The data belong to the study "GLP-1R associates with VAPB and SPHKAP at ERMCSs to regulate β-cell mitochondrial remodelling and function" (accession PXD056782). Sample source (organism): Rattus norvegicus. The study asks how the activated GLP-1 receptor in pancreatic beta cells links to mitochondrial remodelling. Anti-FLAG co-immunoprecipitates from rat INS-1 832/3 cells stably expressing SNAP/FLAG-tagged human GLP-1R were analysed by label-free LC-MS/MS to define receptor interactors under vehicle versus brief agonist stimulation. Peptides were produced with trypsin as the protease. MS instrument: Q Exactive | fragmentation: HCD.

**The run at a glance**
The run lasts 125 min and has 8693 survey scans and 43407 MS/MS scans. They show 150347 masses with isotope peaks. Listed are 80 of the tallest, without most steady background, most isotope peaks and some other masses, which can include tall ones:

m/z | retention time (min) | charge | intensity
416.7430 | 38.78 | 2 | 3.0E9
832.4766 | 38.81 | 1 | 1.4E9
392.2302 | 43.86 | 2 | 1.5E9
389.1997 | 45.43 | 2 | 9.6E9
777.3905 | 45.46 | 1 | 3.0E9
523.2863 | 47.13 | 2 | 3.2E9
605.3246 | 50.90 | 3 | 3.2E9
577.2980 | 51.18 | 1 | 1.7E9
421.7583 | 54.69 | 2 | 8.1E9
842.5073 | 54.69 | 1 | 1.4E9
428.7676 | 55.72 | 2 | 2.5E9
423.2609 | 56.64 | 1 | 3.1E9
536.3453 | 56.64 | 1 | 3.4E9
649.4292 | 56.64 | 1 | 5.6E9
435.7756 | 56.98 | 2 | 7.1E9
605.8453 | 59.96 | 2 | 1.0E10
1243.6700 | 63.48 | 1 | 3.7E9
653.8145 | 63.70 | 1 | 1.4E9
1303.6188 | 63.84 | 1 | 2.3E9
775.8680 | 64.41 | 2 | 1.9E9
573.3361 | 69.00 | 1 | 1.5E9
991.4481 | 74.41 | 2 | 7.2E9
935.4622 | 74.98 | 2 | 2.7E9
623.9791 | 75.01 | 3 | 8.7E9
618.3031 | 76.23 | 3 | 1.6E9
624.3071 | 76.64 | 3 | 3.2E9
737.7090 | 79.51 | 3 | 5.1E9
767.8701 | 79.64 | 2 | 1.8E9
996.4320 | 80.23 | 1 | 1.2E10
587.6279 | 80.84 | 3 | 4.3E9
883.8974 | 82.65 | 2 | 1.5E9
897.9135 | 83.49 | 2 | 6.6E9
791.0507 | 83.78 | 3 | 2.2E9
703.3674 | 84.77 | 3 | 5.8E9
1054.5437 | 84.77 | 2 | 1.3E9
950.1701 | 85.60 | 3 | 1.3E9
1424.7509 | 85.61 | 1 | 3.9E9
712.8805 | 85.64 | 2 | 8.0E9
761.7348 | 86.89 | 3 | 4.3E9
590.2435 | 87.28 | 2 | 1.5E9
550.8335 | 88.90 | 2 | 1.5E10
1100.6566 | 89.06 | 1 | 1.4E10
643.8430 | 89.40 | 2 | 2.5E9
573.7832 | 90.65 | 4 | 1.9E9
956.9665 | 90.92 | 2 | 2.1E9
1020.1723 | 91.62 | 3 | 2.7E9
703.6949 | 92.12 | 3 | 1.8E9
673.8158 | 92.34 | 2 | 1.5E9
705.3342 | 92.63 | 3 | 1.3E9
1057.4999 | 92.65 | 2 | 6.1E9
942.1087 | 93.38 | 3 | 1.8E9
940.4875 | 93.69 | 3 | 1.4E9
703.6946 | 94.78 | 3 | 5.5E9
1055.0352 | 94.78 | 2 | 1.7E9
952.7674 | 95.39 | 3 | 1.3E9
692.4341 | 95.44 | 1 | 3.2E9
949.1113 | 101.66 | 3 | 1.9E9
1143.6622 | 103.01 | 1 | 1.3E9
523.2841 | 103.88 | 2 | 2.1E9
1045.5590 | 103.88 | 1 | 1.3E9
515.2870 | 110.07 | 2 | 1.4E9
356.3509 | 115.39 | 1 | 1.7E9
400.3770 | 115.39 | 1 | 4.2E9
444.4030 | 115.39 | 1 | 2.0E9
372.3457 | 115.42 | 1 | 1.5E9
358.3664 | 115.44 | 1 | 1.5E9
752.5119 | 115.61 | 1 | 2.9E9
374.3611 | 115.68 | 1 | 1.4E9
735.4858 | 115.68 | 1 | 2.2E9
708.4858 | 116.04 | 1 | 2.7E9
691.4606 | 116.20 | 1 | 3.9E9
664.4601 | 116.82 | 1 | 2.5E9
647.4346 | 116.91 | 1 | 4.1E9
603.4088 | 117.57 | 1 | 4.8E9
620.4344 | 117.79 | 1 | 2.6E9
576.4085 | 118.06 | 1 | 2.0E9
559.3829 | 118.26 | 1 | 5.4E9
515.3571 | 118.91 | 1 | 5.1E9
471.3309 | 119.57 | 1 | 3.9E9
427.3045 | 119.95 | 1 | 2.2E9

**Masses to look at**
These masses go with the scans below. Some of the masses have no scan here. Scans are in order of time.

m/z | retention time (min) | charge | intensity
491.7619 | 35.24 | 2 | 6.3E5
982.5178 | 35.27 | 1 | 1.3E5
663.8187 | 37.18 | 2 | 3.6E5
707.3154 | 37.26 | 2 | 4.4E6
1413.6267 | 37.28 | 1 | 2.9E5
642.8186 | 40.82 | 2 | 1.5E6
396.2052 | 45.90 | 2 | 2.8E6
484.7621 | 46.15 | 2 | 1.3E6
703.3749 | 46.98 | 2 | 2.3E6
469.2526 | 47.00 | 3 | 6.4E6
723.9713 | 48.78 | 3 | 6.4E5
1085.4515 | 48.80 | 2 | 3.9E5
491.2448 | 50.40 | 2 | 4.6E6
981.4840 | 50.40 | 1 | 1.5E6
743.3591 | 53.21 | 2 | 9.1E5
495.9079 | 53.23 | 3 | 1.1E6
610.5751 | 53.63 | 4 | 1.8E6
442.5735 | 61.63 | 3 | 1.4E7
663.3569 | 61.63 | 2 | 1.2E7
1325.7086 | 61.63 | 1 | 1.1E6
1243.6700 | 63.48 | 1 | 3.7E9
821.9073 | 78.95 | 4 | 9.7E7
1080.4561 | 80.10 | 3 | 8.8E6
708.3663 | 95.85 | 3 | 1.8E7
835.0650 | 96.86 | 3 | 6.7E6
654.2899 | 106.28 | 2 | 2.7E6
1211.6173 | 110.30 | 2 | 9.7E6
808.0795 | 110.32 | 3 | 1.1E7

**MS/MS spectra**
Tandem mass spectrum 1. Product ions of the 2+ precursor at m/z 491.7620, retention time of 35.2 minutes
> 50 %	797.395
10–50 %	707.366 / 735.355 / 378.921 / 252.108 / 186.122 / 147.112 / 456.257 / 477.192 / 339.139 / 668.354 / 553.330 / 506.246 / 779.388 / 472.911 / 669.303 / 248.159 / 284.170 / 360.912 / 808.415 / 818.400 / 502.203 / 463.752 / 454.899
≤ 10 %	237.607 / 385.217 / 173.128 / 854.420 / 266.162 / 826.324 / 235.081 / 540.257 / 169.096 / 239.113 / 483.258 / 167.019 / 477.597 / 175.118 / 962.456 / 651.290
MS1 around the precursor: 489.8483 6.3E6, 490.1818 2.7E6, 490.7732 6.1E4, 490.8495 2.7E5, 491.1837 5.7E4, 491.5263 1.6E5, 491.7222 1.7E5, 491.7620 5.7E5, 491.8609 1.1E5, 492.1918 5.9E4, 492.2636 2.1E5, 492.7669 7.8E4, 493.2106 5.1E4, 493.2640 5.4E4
Peaks accounted for: y1+ 147.112; y2+ 248.159; y6+ 668.354; y7+ 797.395; b2+ 186.122; b7+ 735.355; y7-H2O+ 779.388; b2-NH3+ 169.096; b8-H2O+ 818.400; a7+ 707.366
Likeliest peptide: GKEDALVTK plus a sodium ion in place of a proton (+21.982 Da), site not determined
Match confidence: good
Other possibilities: nothing close

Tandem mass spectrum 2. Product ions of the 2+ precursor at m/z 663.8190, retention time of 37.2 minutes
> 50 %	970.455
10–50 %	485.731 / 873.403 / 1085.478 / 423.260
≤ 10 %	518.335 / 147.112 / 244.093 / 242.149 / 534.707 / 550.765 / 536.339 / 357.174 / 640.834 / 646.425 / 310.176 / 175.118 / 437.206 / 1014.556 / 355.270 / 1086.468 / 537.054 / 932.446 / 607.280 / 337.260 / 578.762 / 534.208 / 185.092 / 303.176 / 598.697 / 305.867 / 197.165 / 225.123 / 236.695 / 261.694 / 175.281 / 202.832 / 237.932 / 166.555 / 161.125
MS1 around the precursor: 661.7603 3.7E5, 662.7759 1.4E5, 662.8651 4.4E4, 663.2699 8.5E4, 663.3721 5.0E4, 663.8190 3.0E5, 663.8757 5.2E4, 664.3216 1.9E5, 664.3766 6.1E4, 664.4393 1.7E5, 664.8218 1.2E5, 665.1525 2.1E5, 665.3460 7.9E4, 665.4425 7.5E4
Peaks accounted for: y1+ 175.118; y2+ 303.176; y7+ 873.403; y7++ 437.206; y8+ 970.455; y8++ 485.731; y9+ 1085.478; y10++ 607.280; b2+ 242.149; b3+ 357.174; b2-NH3+ 225.123; internal QD 244.093
Likeliest peptide: IQDPPESQEQR
Match confidence: firm
Other possibilities: nothing close

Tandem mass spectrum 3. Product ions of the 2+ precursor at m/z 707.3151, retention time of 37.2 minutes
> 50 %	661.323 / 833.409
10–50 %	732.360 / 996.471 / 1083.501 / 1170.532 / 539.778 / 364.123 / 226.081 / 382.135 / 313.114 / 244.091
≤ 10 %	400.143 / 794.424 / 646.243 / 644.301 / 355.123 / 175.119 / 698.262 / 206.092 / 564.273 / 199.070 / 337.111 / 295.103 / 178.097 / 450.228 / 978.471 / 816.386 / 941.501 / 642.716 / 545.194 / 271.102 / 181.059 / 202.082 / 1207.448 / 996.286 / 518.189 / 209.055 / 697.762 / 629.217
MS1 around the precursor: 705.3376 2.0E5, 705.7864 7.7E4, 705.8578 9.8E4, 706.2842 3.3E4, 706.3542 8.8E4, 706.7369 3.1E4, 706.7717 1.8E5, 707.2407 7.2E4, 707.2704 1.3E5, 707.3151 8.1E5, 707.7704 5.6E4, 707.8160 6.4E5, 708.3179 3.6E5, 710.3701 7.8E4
Peaks accounted for: y1+ 175.119; y4+ 450.228; y5+ 564.273; y6+ 661.323; y7+ 732.360; y8+ 833.409; y9+ 996.471; y10+ 1083.501; y11+ 1170.532; b2+ 244.091; y6-NH3+ 644.301; y8-NH3+ 816.386; b2-H2O+ 226.081; b3-H2O+ 313.114; b4-H2O+ 400.143; internal NS 202.082
Likeliest peptide: ENSSYTAPNSTSR
Match confidence: firm
Other possibilities: nothing close

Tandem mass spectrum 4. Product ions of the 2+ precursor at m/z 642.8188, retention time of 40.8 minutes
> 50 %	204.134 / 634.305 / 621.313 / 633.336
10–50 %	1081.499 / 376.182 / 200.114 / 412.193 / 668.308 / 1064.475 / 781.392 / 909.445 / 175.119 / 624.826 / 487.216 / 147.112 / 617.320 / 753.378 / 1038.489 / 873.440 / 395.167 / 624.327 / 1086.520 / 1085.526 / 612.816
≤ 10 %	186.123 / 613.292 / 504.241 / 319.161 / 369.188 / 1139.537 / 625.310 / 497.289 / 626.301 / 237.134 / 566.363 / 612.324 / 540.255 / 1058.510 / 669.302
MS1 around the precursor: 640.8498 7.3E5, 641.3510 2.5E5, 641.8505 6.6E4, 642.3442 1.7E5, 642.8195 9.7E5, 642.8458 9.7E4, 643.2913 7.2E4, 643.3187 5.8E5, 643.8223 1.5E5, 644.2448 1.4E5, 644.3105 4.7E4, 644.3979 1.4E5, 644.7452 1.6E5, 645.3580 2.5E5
Peaks accounted for: y1+ 147.112; y2+ 204.134; y3+ 319.161; y4+ 376.182; y5+ 504.241; y6+ 617.320; y8+ 873.440; y10+ 1085.526; b1+ 200.114; b3+ 412.193; b4+ 540.255; b5+ 668.308; b6+ 781.392; b7+ 909.445; b9+ 1081.499; y2-H2O+ 186.123; y5-NH3+ 487.216; b3-NH3+ 395.167; b9-NH3+ 1064.475; p-NH3++ 634.305
Likeliest peptide: [Carbamyl]-RPDQQLQGDGK
Match confidence: good
Other possibilities: nothing close

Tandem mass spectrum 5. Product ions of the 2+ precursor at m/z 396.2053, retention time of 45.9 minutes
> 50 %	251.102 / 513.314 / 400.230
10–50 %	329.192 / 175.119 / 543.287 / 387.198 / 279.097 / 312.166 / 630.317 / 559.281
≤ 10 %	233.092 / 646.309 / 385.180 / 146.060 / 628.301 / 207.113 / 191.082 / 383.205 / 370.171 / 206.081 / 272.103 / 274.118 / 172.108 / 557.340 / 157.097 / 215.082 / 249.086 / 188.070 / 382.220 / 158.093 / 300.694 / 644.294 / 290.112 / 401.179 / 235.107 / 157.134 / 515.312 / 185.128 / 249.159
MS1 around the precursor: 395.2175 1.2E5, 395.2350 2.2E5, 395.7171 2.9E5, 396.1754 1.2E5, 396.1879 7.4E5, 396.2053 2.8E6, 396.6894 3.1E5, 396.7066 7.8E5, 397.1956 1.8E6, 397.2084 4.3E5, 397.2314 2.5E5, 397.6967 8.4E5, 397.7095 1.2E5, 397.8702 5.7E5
Peaks accounted for: y1+ 175.119; y3+ 387.198; y1-NH3+ 158.093; y3-NH3+ 370.171; b3-H2O+ 274.118
Likeliest peptide: YGALPDR
Match confidence: fair
Other possibilities: nothing close

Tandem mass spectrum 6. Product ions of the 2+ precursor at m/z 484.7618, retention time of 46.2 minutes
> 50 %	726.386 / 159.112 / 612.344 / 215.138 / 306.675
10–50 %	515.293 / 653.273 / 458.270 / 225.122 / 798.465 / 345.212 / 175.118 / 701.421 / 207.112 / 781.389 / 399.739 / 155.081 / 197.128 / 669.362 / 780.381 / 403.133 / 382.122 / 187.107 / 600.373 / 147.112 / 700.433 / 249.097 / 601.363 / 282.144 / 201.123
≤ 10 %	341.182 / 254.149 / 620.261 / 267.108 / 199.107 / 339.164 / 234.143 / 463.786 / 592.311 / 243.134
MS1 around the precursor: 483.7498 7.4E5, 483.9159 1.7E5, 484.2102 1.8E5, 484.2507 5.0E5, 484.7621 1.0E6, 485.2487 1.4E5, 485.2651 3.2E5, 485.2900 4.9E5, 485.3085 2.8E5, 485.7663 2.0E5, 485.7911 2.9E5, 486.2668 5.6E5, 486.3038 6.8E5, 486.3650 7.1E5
Peaks accounted for: y1+ 175.118; y4+ 458.270; y5+ 515.293; y6+ 612.344; y6++ 306.675; y7+ 669.362; y8+ 726.386; b2+ 243.134; b2-H2O+ 225.122; b3-H2O+ 282.144; b4-H2O+ 339.164; a2+ 215.138; internal GP 155.081; internal SV-CO 159.112; internal SV 187.107; internal GPSV 341.182
Likeliest peptide: ELGGPGPSVR
Match confidence: firm
Other possibilities: nothing close

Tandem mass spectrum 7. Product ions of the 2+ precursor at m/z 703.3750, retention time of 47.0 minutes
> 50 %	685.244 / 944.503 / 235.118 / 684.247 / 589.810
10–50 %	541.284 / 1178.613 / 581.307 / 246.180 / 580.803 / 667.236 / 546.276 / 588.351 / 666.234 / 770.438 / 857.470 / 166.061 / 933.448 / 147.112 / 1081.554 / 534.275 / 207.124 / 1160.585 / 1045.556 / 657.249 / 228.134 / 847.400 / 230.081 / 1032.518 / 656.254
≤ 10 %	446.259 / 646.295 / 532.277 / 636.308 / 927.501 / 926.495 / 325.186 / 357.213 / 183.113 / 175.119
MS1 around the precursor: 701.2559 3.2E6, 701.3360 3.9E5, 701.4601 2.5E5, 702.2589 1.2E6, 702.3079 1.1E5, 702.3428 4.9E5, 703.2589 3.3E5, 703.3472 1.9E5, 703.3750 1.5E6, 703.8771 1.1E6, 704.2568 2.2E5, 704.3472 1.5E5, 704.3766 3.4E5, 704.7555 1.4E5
Peaks accounted for: y1+ 147.112; y2+ 246.180; y4+ 446.259; y7+ 770.438; y8+ 857.470; y9+ 944.503; y10+ 1081.554; y10++ 541.284; y11+ 1178.613; y11++ 589.810; b3+ 228.134; b4+ 325.186; b7+ 636.308; b9+ 847.400; y3-H2O+ 357.213; y9-H2O+ 926.495; y10-H2O++ 532.277; y11-H2O++ 580.803; internal PH-CO 207.124; internal PH 235.118; y11-H2O++ iso1 581.307; y9-H2O+ iso1 927.501
Likeliest peptide: GAVPHSSPNLAEVK
Match confidence: firm
Other possibilities: nothing close

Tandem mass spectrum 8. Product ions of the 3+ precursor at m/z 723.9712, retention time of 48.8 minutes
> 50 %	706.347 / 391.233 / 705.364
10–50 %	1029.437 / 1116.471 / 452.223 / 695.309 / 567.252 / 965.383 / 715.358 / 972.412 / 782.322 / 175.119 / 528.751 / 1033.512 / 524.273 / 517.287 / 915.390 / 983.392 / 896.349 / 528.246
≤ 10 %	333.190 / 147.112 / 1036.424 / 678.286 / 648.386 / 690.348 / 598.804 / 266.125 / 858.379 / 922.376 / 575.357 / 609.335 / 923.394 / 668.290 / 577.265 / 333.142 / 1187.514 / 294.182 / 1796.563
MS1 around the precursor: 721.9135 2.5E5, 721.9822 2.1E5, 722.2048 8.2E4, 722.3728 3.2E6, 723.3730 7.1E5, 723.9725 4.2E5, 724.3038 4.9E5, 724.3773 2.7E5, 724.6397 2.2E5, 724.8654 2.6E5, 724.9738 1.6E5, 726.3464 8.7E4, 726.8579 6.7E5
Peaks accounted for: y1+ 175.119; y4+ 452.223; y5+ 567.252; y6+ 695.309; y7+ 858.379; y8+ 915.390; y9+ 972.412; y10+ 1029.437; y11+ 1116.471; y12+ 1187.514; b2+ 266.125; b7+ 782.322; b9+ 896.349; b10+ 983.392; y6-NH3+ 678.286; b10-H2O+ 965.383; b11-H2O+ 1036.424
Likeliest peptide: HQGGWTDGGSASGGGYQDGGYR
Match confidence: firm
Other possibilities: nothing close

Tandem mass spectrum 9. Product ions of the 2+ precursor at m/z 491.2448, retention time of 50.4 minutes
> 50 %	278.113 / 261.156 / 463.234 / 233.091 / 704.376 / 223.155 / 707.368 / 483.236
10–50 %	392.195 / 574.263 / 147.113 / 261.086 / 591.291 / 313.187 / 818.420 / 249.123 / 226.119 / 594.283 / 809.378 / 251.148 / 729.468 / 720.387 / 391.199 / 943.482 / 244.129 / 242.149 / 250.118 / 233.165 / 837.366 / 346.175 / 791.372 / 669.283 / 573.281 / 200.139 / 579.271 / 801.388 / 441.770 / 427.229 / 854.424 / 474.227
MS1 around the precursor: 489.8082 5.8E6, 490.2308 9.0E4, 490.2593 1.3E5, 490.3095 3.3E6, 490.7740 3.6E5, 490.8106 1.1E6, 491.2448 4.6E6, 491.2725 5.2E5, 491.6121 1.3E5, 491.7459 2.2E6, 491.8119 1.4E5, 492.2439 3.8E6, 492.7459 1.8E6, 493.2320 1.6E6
Peaks accounted for: y1+ 147.113; y2+ 261.156; y3+ 392.195; y4+ 463.234; y5+ 591.291; y6+ 704.376; y7+ 818.420; b2+ 278.113; b3+ 391.199; y2-NH3+ 244.129; y5-NH3+ 574.263; y7-NH3+ 801.388; b2-NH3+ 261.086; a2+ 250.118; internal LQ 242.149; internal LQA 313.187; internal NLQA 427.229
Likeliest peptide: YNLQAMNK
Match confidence: firm
Other possibilities: nothing close

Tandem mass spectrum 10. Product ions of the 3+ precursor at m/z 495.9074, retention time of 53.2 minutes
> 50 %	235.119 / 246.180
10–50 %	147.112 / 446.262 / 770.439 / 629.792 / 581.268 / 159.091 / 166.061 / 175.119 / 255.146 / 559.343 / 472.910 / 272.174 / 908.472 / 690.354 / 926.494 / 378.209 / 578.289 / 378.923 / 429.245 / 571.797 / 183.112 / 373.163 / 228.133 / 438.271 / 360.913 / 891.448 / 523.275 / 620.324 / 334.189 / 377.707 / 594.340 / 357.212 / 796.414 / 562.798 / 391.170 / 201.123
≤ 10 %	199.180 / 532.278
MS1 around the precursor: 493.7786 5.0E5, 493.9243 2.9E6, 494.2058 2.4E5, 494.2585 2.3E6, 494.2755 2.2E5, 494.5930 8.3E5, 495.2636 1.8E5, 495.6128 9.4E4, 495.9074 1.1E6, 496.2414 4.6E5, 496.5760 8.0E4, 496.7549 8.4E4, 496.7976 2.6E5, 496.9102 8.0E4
Against scan 7, this peptide measures about 79.96 Da heavier. Shared peaks include scan 7's b3+, y1+, y2+, y4+ and y7+. Shifted by that mass, divided by the ion's charge: that scan's y10++ to 581.268, y11++ to 629.792.
Peaks accounted for: y1+ 147.112; y2+ 246.180; y4+ 446.262; y5+ 559.343; y7+ 770.439; y10++ 581.268; y11++ 629.792; b3+ 228.133; y3-H2O+ 357.212; y9-H3PO4+ 926.494; y10-H3PO4++ 532.278; internal VPH 334.189
Likeliest peptide: GAVPHSS[Phospho]PNLAEVK
Match confidence: good
Other possibilities: GAVPHS[Phospho]SPNLAEVK - speculative
Too few site-determining ions to place the modification firmly.

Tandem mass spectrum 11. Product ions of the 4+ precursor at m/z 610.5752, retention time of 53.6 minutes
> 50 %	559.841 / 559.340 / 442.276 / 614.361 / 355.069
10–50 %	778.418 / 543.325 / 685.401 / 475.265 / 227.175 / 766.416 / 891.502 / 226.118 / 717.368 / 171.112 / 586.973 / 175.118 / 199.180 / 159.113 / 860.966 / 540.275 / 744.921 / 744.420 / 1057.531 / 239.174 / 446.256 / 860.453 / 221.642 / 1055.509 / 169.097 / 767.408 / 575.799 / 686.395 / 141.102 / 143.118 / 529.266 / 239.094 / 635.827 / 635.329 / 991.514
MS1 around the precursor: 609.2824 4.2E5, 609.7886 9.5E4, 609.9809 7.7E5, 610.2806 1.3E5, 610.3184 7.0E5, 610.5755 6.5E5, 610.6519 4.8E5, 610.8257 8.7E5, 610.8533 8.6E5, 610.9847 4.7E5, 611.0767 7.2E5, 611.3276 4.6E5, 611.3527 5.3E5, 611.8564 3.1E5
Peaks accounted for: y1+ 175.118; y4+ 442.276; y4++ 221.642; y5+ 543.325; y6+ 614.361; y7+ 685.401; b2+ 171.112; y16-H2O++ 744.420; y16-NH3++ 744.921; y18-NH3++ 860.966; a2+ 143.118
Likeliest peptide: VANTSTQTMGPR[Dimethyl]PAAAATAATPAVR
Match confidence: speculative
Other possibilities: nothing close

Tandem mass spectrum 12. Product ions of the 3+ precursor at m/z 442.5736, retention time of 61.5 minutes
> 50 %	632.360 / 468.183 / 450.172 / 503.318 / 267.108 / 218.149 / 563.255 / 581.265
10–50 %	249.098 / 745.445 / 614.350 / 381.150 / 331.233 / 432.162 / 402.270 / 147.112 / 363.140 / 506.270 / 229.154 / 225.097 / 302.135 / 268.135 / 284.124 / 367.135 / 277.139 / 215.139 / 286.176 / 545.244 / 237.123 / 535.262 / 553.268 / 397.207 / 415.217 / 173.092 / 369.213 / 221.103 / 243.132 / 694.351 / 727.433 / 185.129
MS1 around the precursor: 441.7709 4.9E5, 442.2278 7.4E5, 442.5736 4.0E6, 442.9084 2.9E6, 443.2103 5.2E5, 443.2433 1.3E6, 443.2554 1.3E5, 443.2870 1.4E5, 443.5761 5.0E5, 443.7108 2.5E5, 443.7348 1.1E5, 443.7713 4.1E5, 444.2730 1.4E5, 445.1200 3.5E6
Peaks accounted for: y1+ 147.112; y2+ 218.149; y3+ 331.233; y4+ 402.270; y5+ 503.318; y6+ 632.360; y7+ 745.445; b2+ 267.108; b3+ 381.150; b4+ 468.183; b5+ 581.265; b6+ 694.351; y6-H2O+ 614.350; y7-H2O+ 727.433; b2-H2O+ 249.098; b3-H2O+ 363.140; b4-H2O+ 450.172; b5-H2O+ 563.255; a5+ 553.268; internal TA 173.092; internal AL 185.129; internal LE-CO 215.139; internal LE 243.132; internal ETA-H2O 284.124; internal TAL 286.176; internal ETA 302.135; internal LETA 415.217
Likeliest peptide: EHNSILETALAK
Match confidence: firm
Other possibilities: nothing close

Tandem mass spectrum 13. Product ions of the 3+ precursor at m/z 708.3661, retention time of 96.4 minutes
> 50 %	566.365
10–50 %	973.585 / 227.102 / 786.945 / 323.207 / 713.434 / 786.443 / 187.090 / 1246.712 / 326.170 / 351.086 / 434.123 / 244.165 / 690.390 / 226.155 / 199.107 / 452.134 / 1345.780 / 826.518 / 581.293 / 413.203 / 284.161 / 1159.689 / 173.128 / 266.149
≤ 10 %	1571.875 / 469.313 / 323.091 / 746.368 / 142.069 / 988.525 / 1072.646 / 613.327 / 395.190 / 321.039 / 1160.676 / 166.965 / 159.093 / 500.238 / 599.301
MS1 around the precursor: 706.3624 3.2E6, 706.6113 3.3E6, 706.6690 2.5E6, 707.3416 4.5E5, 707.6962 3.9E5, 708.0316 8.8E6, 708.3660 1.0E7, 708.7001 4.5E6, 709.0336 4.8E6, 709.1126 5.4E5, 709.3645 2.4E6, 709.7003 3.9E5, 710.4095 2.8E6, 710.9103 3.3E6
Peaks accounted for: nothing assigned
Likeliest peptide: not identified

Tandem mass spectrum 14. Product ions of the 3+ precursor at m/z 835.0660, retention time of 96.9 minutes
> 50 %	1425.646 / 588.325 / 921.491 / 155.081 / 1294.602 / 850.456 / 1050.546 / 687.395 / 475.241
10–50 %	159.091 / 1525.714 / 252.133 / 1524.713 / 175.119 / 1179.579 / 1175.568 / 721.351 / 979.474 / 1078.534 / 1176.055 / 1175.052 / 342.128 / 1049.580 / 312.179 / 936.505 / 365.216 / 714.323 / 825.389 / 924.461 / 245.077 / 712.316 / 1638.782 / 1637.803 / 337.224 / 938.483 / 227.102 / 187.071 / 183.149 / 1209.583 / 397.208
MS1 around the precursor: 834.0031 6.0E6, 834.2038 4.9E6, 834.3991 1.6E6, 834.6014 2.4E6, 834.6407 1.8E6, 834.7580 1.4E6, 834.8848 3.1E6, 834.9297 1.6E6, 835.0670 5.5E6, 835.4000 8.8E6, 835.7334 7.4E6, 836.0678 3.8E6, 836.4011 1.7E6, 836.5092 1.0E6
Peaks accounted for: y1+ 175.119; y2+ 312.179; y3+ 475.241; y4+ 588.325; y5+ 687.395; y6+ 850.456; y7+ 921.491; y8+ 1050.546; y9+ 1179.579; y10+ 1294.602; y11+ 1425.646; y12+ 1524.713; y13+ 1637.803; y20++ 1175.052; b2+ 155.081; b3+ 252.133; b4+ 365.216; b10+ 979.474; b11+ 1078.534; b12+ 1209.583; a4+ 337.224; internal GE 187.071; internal DE 245.077; internal PLGE 397.208; y12+ iso1 1525.714
Likeliest peptide: GPPLGEGEELVMDEEAYVLYHR
Match confidence: firm
Other possibilities: nothing close

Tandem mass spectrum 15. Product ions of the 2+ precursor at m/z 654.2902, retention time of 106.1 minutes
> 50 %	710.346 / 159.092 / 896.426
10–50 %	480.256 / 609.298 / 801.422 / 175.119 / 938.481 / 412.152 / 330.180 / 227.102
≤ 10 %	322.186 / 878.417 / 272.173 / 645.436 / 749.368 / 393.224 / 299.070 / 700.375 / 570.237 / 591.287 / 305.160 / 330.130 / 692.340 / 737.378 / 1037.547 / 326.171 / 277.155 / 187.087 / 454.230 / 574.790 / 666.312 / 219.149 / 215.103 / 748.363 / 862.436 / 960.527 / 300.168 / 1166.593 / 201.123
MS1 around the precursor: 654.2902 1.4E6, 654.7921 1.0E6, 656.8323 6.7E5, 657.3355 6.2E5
Peaks accounted for: y1+ 175.119; y2+ 322.186; y3+ 393.224; y4+ 480.256; y5+ 609.298; y6+ 710.346; y7+ 896.426; b2+ 299.070; b3+ 412.152; y2-NH3+ 305.160; y5-H2O+ 591.287; y6-H2O+ 692.340; y7-H2O+ 878.417; internal IW-CO 272.173; internal IW 300.168; imm. W 159.092
Likeliest peptide: FC[Trioxidation]IWTESAFR
Match confidence: good
Other possibilities: nothing close

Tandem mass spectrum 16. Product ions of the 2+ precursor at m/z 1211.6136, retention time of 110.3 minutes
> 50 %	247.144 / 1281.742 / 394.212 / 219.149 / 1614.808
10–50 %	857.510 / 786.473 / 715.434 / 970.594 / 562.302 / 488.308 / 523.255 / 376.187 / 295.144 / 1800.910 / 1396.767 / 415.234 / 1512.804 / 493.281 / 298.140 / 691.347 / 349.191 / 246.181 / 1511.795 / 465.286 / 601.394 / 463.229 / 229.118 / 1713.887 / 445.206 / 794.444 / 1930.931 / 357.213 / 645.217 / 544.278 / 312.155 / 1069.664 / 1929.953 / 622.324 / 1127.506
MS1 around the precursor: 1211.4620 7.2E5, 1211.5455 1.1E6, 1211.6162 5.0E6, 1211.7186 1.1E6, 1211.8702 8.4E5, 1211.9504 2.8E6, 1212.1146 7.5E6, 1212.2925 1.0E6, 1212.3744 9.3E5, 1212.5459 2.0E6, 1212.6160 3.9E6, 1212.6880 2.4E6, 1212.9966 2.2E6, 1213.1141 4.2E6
Peaks accounted for: y2+ 246.181; y4+ 488.308; y5+ 601.394; y6+ 715.434; y7+ 786.473; y8+ 857.510; y9+ 970.594; y10+ 1069.664; y12+ 1281.742; y13+ 1396.767; y14+ 1511.795; y15+ 1614.808; y16+ 1713.887; y17+ 1800.910; y18+ 1929.953; b2+ 247.144; b3+ 394.212; b4+ 493.281; b5+ 622.324; y3-H2O+ 357.213; b6-H2O+ 691.347; a2+ 219.149; a4+ 465.286; internal VE 229.118; internal FF 295.144; internal PDV 312.155; internal FVE 376.187; internal FFVE 523.255; y14+ iso1 1512.804
Likeliest peptide: VFFVESVCDDPDVIAANILEVK
Match confidence: firm
Other possibilities: nothing close

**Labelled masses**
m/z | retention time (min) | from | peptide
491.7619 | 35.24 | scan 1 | GKEDALVTK with a sodium ion in place of a proton (+21.982 Da) (unlocalised)
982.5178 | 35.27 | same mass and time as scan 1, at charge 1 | GKEDALVTK + a sodium ion in place of a proton (+21.982 Da) (site open)
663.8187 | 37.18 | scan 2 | IQDPPESQEQR
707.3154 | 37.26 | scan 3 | ENSSYTAPNSTSR
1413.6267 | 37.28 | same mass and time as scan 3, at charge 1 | ENSSYTAPNSTSR
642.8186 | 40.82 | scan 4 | [Carbamyl]-RPDQQLQGDGK
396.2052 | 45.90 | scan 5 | YGALPDR (uncertain)
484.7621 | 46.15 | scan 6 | ELGGPGPSVR
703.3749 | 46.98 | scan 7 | GAVPHSSPNLAEVK
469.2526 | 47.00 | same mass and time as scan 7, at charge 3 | GAVPHSSPNLAEVK
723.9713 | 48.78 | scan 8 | HQGGWTDGGSASGGGYQDGGYR
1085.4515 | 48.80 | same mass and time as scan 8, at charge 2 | HQGGWTDGGSASGGGYQDGGYR
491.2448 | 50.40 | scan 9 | YNLQAMNK
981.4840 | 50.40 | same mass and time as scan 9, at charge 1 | YNLQAMNK
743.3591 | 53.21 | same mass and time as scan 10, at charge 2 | GAVPHSS[Phospho]PNLAEVK (site uncertain)
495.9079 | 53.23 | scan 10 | GAVPHSS[Phospho]PNLAEVK (site uncertain)
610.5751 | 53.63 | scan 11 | VANTSTQTMGPR[Dimethyl]PAAAATAATPAVR (only a guess)
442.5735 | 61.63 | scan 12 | EHNSILETALAK
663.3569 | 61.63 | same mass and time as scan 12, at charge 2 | EHNSILETALAK
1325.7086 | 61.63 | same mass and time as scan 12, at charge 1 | EHNSILETALAK
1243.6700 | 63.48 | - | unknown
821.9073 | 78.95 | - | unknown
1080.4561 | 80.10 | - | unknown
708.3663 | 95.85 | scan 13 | unknown
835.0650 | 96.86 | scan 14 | GPPLGEGEELVMDEEAYVLYHR
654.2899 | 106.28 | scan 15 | FC[Trioxidation]IWTESAFR
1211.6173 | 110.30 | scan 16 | VFFVESVCDDPDVIAANILEVK
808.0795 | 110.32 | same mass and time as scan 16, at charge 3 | VFFVESVCDDPDVIAANILEVK